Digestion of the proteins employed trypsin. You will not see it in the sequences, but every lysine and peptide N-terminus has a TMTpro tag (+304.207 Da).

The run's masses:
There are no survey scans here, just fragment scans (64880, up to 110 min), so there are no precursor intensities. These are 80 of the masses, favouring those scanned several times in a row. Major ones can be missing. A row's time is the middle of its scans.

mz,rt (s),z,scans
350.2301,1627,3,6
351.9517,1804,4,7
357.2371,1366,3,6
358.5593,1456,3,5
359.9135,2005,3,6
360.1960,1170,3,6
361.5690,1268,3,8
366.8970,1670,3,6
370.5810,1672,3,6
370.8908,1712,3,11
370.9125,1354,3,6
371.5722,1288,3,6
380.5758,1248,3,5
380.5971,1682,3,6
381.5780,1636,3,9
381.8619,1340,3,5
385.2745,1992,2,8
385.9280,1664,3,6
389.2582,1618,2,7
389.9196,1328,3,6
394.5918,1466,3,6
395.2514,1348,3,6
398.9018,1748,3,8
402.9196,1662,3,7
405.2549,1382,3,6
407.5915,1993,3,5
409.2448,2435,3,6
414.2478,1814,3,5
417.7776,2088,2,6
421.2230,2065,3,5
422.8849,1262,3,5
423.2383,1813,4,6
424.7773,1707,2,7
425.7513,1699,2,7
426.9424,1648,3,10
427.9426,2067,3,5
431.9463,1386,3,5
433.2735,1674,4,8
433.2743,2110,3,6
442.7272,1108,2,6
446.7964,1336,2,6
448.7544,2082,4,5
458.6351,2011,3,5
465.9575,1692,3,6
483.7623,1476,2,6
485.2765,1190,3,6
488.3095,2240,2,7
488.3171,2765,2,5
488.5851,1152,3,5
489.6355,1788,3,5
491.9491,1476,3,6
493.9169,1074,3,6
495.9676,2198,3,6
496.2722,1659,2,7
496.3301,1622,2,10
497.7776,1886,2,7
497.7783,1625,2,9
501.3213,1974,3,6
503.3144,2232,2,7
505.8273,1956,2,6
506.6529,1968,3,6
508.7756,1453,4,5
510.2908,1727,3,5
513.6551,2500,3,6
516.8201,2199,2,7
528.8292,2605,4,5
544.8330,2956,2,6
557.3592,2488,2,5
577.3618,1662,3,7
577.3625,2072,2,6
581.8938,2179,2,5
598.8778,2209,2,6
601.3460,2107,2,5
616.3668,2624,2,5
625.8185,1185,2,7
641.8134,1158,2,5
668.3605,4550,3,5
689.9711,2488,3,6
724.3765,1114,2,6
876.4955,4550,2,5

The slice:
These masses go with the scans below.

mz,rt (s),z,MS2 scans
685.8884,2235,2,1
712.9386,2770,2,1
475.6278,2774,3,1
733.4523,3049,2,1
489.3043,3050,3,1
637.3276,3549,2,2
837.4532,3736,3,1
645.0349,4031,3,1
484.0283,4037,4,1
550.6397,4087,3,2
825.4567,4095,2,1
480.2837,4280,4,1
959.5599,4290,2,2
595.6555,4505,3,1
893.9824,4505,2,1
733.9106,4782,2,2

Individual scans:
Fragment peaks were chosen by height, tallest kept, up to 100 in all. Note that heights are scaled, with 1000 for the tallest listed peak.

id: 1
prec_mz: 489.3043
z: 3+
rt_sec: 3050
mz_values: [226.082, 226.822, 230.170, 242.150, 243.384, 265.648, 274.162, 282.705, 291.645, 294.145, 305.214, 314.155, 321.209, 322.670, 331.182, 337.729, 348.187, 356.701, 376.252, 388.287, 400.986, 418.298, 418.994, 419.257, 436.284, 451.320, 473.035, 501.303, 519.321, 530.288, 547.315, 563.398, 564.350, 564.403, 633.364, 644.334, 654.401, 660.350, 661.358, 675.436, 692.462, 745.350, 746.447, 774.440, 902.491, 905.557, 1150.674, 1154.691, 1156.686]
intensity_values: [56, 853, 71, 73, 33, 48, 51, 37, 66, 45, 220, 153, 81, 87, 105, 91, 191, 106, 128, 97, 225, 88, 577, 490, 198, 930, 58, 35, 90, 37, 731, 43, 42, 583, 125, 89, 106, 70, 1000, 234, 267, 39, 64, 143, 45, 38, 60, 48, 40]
Peptide call: NQNIQLK - very strong
Peak annotations: b3+ (661.358); y1+ (451.320); b2+ (547.315); y2+ (564.403); b1+ (419.257); y3+ (692.462); y3-NH3+ (675.436); cleaved tag (305.214); b4+ (774.440); a3+ (633.364); a2+ (519.321); b3-NH3+ (644.334); int IQ (242.150); a4+ (746.447); y2++ (282.705); b2-NH3+ (530.288)

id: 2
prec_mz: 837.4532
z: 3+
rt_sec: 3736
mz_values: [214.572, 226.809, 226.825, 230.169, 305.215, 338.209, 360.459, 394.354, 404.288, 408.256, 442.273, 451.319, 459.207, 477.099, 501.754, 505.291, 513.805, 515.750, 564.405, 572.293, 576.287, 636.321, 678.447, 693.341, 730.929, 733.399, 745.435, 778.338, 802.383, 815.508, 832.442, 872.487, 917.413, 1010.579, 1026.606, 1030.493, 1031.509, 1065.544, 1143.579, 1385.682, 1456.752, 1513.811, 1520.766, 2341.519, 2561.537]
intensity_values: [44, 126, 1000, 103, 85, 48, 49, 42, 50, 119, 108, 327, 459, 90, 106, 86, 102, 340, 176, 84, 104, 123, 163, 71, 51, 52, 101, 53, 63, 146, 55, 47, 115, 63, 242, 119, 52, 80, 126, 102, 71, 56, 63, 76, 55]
Peptide call: HNMDDILQNVPNHNIK - very strong
Peak annotations: b5++ (459.207); b6++ (515.750); y1+ (451.319); y6+ (1026.606); y2+ (564.405); y3+ (678.447); y4+ (815.508); b7+ (1143.579); b8++ (636.321); b6+ (1030.493); y4++ (408.256); b5+ (917.413); b1+ (442.273); int PNHNI (576.287); y6++ (513.805); b9+ (1385.682); y6-NH3++ (505.291); cleaved tag (305.215); b7++ (572.293); b9++ (693.341); b4+ (802.383)

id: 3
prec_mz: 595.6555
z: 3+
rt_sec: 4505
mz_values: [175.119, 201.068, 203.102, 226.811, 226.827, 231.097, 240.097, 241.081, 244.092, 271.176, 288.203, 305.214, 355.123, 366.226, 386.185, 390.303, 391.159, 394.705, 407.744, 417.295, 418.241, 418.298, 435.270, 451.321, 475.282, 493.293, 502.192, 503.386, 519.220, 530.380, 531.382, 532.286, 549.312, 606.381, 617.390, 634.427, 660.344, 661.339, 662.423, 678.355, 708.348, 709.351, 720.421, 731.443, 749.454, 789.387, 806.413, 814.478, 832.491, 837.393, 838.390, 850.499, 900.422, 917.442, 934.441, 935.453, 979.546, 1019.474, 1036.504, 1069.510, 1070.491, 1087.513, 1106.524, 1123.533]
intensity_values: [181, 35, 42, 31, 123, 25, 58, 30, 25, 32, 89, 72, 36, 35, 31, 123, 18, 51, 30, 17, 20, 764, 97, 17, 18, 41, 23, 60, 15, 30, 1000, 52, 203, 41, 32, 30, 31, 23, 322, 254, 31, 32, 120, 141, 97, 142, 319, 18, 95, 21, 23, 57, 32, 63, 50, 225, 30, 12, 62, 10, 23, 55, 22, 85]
Peptide call: LIMSTEQENFIR - very strong
Peak annotations: b2+ (531.382); b1+ (418.298); b3+ (662.423); y6+ (806.413); y5+ (678.355); y7+ (935.453); y4+ (549.312); y1+ (175.119); y6-NH3+ (789.387); b4-H2O+ (731.443); a1+ (390.303); b4+ (749.454); y3+ (435.270); b5-H2O+ (832.491); y2+ (288.203); y9+ (1123.533); cleaved tag (305.214); y7-H2O+ (917.442); y8+ (1036.504); a2+ (503.386); b5+ (850.499); y4-NH3+ (532.286); y6-H2O++ (394.705); int TE-CO (203.102); y2-NH3+ (271.176); y5-H2O+ (660.344); b6+ (979.546); a3+ (634.427); int EN (244.092); int TE (231.097); y3-NH3+ (418.241); int ENF (391.159); int QENF (519.220); y8-NH3+ (1019.474)

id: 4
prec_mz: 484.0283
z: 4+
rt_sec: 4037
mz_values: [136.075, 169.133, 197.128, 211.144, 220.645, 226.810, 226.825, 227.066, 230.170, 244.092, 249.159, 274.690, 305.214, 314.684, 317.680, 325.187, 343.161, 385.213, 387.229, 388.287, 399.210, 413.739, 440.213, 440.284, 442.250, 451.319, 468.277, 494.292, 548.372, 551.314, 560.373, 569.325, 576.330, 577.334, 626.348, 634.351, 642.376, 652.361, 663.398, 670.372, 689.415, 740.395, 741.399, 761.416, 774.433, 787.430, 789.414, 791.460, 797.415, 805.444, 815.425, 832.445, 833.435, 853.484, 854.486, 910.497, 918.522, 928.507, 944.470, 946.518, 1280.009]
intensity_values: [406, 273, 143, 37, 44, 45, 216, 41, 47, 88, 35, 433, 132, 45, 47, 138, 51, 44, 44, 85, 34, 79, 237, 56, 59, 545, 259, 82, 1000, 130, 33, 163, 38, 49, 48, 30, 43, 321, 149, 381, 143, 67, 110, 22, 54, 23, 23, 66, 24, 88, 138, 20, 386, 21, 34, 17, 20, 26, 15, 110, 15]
Peptide call: YTTYIPVQDPK - very strong
Peak annotations: y2+ (548.372); y1+ (451.319); y2++ (274.690); imm Y (136.075); b4+ (833.435); b3+ (670.372); b3-H2O+ (652.361); int PV-CO (169.133); b1+ (468.277); int PVQD (440.213); b2+ (569.325); y3+ (663.398); int PV (197.128); int PVQ (325.187); b4-H2O+ (815.425); cleaved tag (305.214); b2-H2O+ (551.314); b5+ (946.518); int QD (244.092); a4+ (805.444); y6++ (494.292); y4+ (791.460); a1+ (440.284); y4-NH3+ (774.433); int VQD (343.161); y4-H2O++ (387.229); a3+ (642.376); int IP (211.144); b5-H2O+ (928.507); a5+ (918.522)

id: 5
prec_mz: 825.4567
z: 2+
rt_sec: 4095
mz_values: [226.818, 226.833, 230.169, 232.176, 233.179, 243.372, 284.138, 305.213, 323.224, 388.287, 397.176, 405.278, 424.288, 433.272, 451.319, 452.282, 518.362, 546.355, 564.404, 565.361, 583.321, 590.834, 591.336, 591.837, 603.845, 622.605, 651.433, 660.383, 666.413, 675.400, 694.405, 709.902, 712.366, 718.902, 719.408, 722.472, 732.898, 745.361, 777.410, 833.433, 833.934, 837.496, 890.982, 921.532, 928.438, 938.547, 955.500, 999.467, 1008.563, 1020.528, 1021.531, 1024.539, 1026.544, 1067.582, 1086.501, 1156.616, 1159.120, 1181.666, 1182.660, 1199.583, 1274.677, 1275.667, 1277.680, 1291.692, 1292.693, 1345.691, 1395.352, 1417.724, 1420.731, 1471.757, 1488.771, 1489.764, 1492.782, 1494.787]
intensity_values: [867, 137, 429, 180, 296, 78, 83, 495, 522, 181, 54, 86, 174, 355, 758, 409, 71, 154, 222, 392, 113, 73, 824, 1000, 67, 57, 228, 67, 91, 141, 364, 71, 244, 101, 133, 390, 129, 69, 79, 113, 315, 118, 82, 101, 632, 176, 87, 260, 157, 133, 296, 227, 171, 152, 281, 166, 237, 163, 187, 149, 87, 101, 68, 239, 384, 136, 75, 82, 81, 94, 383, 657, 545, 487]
Peptide call: FMETDASLK - very strong
Peak annotations: y1+ (451.319); b5+ (928.438); cleaved tag (305.213); b1+ (452.282); y4+ (722.472); b7+ (1086.501); b6+ (999.467); b3+ (712.366); y3+ (651.433); y2+ (564.404); y6+ (938.547); a1+ (424.288); y7+ (1067.582); b8+ (1199.583); y5+ (837.496); b2+ (583.321); y6-NH3+ (921.532)

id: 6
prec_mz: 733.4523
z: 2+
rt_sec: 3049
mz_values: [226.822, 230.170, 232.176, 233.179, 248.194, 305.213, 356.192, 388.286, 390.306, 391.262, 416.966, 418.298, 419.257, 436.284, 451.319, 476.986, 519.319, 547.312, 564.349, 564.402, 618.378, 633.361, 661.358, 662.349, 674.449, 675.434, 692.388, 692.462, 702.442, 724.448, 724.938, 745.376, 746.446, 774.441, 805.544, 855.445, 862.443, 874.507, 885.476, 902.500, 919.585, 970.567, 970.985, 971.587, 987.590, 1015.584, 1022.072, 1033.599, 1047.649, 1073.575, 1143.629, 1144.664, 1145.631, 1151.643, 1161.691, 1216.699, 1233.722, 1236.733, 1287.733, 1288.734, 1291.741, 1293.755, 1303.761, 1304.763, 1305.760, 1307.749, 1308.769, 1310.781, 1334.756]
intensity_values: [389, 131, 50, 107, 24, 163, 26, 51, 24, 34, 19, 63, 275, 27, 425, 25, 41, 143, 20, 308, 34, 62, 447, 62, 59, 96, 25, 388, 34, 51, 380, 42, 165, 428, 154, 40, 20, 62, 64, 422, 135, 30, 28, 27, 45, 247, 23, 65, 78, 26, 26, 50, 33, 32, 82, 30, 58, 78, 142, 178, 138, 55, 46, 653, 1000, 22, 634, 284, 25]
The same neutral mass as scan 1, in a different charge state and at about the same time. Shared peaks include that scan's b1+, b2+, b3+, b4+, y1+, y2+ and y3+.
Peptide call: NQNIQLK - very strong
Peak annotations: b3+ (661.358); b4+ (774.441); y1+ (451.319); b5+ (902.500); y3+ (692.462); parent-NH3++ (724.938); y2+ (564.402); b1+ (419.257); b6+ (1015.584); a4+ (746.446); cleaved tag (305.213); y4+ (805.544); b2+ (547.312); y5+ (919.585); y3-NH3+ (675.434); y6+ (1047.649); b5-NH3+ (885.476); a5+ (874.507); a3+ (633.361); y3-H2O+ (674.449); parent-H2O++ (724.448); a6+ (987.590); a2+ (519.319); a1+ (391.262); int QNI (356.192)

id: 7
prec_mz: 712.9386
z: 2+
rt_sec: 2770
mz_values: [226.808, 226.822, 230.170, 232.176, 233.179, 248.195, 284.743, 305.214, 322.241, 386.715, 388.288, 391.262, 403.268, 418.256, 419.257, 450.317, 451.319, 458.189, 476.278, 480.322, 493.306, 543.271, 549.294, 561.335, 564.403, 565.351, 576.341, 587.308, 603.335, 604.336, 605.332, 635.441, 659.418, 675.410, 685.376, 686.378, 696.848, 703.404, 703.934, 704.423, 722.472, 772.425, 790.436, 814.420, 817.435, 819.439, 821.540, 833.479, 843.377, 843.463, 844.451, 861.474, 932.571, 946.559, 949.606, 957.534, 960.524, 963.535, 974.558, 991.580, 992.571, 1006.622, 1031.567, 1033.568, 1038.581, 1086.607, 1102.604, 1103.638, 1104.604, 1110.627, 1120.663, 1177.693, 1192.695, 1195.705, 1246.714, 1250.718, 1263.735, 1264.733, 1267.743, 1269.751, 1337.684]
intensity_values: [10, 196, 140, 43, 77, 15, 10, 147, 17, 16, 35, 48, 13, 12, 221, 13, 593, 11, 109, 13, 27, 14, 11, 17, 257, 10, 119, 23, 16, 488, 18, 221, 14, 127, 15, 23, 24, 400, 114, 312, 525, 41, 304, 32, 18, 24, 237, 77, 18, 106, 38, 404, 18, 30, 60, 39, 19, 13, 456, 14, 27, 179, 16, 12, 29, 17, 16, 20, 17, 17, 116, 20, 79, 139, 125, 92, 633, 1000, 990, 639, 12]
Peptide call: NGQVSAIK - very strong
Peak annotations: y1+ (451.319); y4+ (722.472); b3+ (604.336); b7+ (974.558); b6+ (861.474); b4+ (703.404); parent-NH3++ (704.423); b5+ (790.436); y2+ (564.403); y5+ (821.540); y3+ (635.441); b1+ (419.257); y7+ (1006.622); cleaved tag (305.214); a4+ (675.410); a3+ (576.341); parent-H2O++ (703.934); b2+ (476.278); b6-H2O+ (843.463); a6+ (833.479); y6+ (949.606); a1+ (391.262); b5-H2O+ (772.425); b7-NH3+ (957.534); b6-NH3+ (844.451); a7+ (946.559); b3-NH3+ (587.308); b4-NH3+ (686.378); y6-NH3+ (932.571)

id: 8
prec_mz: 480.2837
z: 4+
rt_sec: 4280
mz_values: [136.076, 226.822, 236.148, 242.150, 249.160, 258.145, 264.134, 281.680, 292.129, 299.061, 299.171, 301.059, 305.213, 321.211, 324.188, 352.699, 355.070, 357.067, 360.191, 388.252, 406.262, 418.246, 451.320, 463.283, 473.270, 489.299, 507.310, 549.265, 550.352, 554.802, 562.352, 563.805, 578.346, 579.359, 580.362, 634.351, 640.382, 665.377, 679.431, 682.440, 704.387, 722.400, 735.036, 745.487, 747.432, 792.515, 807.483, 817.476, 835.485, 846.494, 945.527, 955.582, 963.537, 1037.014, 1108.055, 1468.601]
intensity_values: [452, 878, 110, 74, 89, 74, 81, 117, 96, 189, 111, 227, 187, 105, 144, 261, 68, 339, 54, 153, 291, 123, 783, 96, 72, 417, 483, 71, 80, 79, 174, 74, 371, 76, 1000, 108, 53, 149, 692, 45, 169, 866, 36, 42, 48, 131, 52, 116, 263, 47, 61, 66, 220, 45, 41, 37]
Peptide call: TTASGLQYIVEK - very strong
Peak annotations: y2+ (580.362); b5+ (722.400); y1+ (451.320); y3+ (679.431); b2+ (507.310); imm Y (136.076); b2-H2O+ (489.299); b3+ (578.346); b1+ (406.262); b6+ (835.485); b7+ (963.537); cleaved tag (305.213); y2-H2O+ (562.352); b5-H2O+ (704.387); y4-NH3++ (388.252); b4+ (665.377); y4+ (792.515); y2-H2O++ (281.680); b6-H2O+ (817.476); int GLQ (299.171); int QY (292.129); int QY-CO (264.134); a3+ (550.352); int SGL (258.145); int LQ (242.150); y5+ (955.582); b7-H2O+ (945.527)

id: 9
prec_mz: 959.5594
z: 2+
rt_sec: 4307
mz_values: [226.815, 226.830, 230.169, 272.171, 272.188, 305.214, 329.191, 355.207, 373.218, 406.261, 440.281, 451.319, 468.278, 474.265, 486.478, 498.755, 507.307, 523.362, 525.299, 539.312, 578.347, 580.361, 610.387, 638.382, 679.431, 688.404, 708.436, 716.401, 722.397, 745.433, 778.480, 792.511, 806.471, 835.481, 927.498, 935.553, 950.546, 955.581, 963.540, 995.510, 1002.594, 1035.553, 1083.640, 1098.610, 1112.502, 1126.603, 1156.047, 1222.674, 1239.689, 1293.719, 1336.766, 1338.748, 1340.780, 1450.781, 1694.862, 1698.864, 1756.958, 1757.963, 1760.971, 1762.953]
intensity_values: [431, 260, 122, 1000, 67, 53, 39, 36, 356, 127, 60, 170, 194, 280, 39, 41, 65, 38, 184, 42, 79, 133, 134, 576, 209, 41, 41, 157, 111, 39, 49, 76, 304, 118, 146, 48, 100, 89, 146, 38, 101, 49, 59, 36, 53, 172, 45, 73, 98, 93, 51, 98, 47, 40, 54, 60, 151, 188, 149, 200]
Same neutral mass as scan 8, in a different charge state and at about the same time. Recurring here: that scan's b5+, b6+, b7+, y1+, y2+, y3+, y4+ and y5+.
Peptide call: TTASGLQYIVEK - very strong
Peak annotations: y3+ (679.431); b8+ (1126.603); y1+ (451.319); b7+ (963.540); y2+ (580.361); b1+ (406.261); b6+ (835.481); b5+ (722.397); parent-H2O++ (950.546); b10+ (1338.748); b9+ (1239.689); y5+ (955.581); b3+ (578.347); y4+ (792.511); b9-NH3+ (1222.674); b2+ (507.307); y6+ (1083.640); cleaved tag (305.214); y9+ (1340.780); b11-NH3+ (1450.781); a8+ (1098.610)

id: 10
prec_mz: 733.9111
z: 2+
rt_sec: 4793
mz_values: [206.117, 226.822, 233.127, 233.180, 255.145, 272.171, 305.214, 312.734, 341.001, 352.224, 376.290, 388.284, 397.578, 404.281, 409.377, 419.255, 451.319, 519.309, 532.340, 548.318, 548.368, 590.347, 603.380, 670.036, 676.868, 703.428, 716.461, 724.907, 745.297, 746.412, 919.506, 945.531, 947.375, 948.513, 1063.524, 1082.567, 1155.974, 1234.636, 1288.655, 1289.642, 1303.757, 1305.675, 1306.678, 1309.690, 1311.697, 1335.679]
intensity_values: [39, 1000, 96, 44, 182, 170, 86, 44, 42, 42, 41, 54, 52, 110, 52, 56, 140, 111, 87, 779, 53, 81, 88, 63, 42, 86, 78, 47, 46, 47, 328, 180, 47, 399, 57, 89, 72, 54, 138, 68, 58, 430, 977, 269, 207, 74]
Peptide call: VDAITDYLPR - very strong
Peak annotations: y4+ (548.318); y8+ (948.513); b6+ (919.506); y2-NH3+ (255.145); y2+ (272.171); b2+ (519.309); b1+ (404.281); b7+ (1082.567); b4+ (703.428); cleaved tag (305.214); b3+ (590.347); parent-H2O++ (724.907); a1+ (376.290)

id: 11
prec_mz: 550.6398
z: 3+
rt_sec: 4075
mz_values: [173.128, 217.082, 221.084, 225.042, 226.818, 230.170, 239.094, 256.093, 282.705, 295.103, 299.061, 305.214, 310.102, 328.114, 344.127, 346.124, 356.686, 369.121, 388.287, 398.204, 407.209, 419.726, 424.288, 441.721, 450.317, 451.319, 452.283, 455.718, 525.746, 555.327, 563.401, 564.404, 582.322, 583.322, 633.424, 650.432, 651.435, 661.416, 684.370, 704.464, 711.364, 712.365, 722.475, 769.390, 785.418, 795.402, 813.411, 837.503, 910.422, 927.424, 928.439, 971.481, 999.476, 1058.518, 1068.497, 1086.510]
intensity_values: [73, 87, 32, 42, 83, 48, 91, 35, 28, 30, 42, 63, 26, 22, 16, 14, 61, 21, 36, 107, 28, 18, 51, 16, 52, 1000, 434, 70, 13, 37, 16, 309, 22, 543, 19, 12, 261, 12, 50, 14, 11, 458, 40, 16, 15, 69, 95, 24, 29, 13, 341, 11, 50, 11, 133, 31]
Same neutral mass as scan 5, at another charge and at about the same time. The peaks in common include that scan's b5+, b6+, b7+, y1+, y2+, y3+, y4+ and y5+.
Peptide call: FMETDASLK - very strong
Peak annotations: y1+ (451.319); b2+ (583.322); b3+ (712.365); b1+ (452.283); b5+ (928.439); y2+ (564.404); y3+ (651.435); b7-H2O+ (1068.497); b4+ (813.411); int TD (217.082); b4-H2O+ (795.402); cleaved tag (305.214); a1+ (424.288); b6+ (999.476); a3+ (684.370); y4+ (722.475); a2+ (555.327); b7+ (1086.510); b5-H2O+ (910.422); y2++ (282.705); y5+ (837.503); int ETD-H2O (328.114); y3-H2O+ (633.424); a4+ (785.418); int ETD (346.124); y4-H2O+ (704.464); a7+ (1058.518); a6+ (971.481)

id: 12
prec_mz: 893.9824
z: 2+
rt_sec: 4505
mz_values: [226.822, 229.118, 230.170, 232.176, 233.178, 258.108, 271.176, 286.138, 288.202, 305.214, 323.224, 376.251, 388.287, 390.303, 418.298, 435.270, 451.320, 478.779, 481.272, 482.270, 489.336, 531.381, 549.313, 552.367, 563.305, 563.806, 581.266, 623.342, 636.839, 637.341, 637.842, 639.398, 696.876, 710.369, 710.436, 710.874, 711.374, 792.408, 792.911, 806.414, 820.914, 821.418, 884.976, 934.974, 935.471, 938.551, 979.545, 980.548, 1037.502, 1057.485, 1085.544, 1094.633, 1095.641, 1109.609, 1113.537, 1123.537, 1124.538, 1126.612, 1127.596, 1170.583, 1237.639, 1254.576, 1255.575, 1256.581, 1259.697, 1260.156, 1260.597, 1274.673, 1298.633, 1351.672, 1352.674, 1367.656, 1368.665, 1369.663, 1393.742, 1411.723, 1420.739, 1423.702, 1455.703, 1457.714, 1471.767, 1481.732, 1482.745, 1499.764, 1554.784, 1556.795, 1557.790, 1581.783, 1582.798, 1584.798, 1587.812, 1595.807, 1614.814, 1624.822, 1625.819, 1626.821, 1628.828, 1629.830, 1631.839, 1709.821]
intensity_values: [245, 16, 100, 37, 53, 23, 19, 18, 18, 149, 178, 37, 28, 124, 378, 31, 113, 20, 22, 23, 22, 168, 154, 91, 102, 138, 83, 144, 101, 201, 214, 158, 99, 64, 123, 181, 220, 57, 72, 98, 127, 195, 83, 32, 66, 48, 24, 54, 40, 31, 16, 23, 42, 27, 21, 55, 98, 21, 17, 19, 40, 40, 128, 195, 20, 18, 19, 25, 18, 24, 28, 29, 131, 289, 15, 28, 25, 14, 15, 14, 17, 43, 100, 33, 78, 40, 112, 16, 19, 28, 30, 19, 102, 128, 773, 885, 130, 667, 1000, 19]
Peptide call: LIMSTEQENFIR isolated at M+2 - strong
Peak annotations: b1+ (418.298); y11+ 2nd isotope (1369.663); y10+ 2nd isotope (1256.581); b2+ (531.381); y4+ (549.313); cleaved tag (305.214); y11+ isotope (1368.665); y10+ isotope (1255.575); a1+ (390.303); y6+ (806.414); y9+ isotope (1124.538); y9+ (1123.537); b6+ isotope (980.548); y10+ (1254.576); y3+ (435.270); y11+ (1367.656); b6+ (979.545); y2-NH3+ (271.176); y2+ (288.202)

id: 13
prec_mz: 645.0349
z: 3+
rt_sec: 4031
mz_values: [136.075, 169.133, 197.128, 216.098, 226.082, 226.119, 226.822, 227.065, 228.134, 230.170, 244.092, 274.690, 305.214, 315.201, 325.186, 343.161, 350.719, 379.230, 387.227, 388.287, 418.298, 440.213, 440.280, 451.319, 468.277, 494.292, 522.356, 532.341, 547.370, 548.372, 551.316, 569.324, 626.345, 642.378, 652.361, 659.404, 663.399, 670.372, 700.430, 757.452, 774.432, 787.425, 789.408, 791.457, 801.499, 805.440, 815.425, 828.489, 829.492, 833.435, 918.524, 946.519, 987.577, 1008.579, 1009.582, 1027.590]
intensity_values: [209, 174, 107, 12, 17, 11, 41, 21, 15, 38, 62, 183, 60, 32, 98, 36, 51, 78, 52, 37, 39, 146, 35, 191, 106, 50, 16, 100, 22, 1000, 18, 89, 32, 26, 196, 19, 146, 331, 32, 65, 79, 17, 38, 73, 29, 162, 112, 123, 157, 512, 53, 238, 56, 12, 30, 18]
The same neutral mass as scan 4, in a different charge state and at about the same time. Recurring here: scan 4's b4+, b5+, y1+, y2+, y2++, y3+, y4+ and y6++.
Peptide call: YTTYIPVQDPK - very strong
Peak annotations: y2+ (548.372); b4+ (833.435); b3+ (670.372); b5+ (946.519); imm Y (136.075); b3-H2O+ (652.361); y1+ (451.319); y2++ (274.690); int PV-CO (169.133); a4+ (805.440); int PVQD (440.213); y3+ (663.399); b4-H2O+ (815.425); int PV (197.128); b1+ (468.277); int PVQ (325.186); b2+ (569.324); y4-NH3+ (774.432); y4+ (791.457); int QD (244.092); cleaved tag (305.214); y6+ (987.577); a5+ (918.524); y4-H2O++ (387.227); y6++ (494.292); int VQD (343.161); a1+ (440.280); a3+ (642.378); b2-H2O+ (551.316); int VQ (228.134); int QD-CO (216.098)

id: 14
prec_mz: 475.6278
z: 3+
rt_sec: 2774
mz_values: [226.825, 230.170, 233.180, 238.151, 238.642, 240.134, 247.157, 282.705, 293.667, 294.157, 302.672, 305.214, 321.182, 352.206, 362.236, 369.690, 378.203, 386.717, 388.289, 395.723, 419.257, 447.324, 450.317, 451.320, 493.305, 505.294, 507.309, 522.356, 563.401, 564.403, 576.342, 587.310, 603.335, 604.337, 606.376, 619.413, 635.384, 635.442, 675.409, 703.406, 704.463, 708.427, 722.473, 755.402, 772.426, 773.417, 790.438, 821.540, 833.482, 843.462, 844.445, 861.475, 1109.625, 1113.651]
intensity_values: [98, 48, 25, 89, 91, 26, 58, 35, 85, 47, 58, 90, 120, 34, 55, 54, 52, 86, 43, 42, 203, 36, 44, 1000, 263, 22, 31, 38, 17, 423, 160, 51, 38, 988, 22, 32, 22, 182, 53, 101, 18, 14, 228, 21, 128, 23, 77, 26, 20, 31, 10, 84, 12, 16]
The same neutral mass as scan 7, at another charge and at about the same time. The peaks in common include that scan's b4+, b5+, b6+, y1+, y2+, y3+, y4+ and y5+.
Peptide call: NGQVSAIK - very strong
Peak annotations: y1+ (451.320); b3+ (604.337); y2+ (564.403); y4+ (722.473); b1+ (419.257); y3+ (635.442); a3+ (576.342); b5-H2O+ (772.426); b4+ (703.406); cleaved tag (305.214); b6+ (861.475); b5+ (790.438); a4+ (675.409); b3-NH3+ (587.310); y2++ (282.705); b6-H2O+ (843.462); y5+ (821.540); b5-NH3+ (773.417); a6+ (833.482); y4-H2O+ (704.463); b6-NH3+ (844.445)

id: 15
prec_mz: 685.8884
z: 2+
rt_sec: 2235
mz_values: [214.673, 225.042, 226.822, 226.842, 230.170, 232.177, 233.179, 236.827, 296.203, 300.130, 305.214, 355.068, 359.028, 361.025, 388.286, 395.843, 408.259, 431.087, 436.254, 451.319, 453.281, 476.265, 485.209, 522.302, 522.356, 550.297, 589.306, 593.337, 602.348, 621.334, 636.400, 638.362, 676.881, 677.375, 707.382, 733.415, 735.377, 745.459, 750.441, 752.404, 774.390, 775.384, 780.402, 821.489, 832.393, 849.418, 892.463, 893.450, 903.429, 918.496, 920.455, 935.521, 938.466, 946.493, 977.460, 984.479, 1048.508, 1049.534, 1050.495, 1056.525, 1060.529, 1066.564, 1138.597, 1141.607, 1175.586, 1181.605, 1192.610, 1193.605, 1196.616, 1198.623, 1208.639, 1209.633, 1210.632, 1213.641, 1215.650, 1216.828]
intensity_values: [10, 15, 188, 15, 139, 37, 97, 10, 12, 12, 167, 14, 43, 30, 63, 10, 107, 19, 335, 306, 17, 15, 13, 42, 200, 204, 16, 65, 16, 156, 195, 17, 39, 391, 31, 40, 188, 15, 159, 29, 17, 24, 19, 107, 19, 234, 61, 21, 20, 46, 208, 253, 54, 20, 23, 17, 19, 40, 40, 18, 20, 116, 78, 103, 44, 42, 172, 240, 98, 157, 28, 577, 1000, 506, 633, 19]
Peptide call: MNANNAK - very strong
Peak annotations: parent-NH3++ (677.375); b1+ (436.254); y1+ (451.319); y6+ (935.521); b5+ (849.418); b6+ (920.455); b2+ (550.297); y2+ (522.356); y3+ (636.400); b4+ (735.377); cleaved tag (305.214); y4+ (750.441); b3+ (621.334); a1+ (408.259); a3+ (593.337); a6+ (892.463); y6-NH3+ (918.496); a2+ (522.302); y4-NH3+ (733.415); parent-H2O++ (676.881); a4+ (707.382); b6-NH3+ (903.429); b5-NH3+ (832.393); int NAN (300.130)

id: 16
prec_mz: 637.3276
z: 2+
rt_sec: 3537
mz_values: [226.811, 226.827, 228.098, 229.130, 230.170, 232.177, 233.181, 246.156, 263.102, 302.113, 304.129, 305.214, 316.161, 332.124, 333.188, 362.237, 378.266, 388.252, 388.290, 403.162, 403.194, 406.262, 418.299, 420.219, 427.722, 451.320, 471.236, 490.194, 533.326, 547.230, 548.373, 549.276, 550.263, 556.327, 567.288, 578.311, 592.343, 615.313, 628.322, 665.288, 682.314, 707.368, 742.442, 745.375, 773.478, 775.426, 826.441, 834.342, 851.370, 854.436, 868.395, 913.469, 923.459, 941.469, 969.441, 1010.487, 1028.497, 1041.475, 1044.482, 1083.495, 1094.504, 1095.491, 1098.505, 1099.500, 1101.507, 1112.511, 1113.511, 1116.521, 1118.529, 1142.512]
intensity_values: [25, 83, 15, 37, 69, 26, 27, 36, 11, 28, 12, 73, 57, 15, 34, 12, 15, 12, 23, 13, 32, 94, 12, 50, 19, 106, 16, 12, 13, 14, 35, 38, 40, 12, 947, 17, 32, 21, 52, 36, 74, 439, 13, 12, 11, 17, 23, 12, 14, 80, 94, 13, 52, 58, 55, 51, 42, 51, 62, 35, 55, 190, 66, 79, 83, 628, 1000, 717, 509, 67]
Peptide call: TWDFSSAR - very strong
Peak annotations: y5+ (567.288); b3+ (707.368); y7+ (868.395); b1+ (406.262); b4+ (854.436); y6+ (682.314); cleaved tag (305.214); b5+ (941.469); y3-NH3+ (316.161); b5-H2O+ (923.459); parent-H2O++ (628.322); b6-H2O+ (1010.487); y4+ (420.219); b6+ (1028.497); y5-NH3+ (550.263); y5-H2O+ (549.276); y2-NH3+ (229.130); y2+ (246.156); y6-NH3+ (665.288); y3+ (333.188); b2+ (592.343); y4-NH3+ (403.194); a4+ (826.441); a1+ (378.266); y7-NH3+ (851.370); a5+ (913.469)

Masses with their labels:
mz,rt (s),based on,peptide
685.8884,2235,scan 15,MNANNAK
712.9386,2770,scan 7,NGQVSAIK
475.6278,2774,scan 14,NGQVSAIK
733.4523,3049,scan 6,NQNIQLK
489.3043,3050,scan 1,NQNIQLK
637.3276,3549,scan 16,TWDFSSAR
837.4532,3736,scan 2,HNMDDILQNVPNHNIK
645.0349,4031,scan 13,YTTYIPVQDPK
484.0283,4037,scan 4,YTTYIPVQDPK
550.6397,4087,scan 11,FMETDASLK
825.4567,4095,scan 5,FMETDASLK
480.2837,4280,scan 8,TTASGLQYIVEK
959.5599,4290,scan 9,TTASGLQYIVEK
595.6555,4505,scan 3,LIMSTEQENFIR
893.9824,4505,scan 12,LIMSTEQENFIR isolated at M+2
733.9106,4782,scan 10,VDAITDYLPR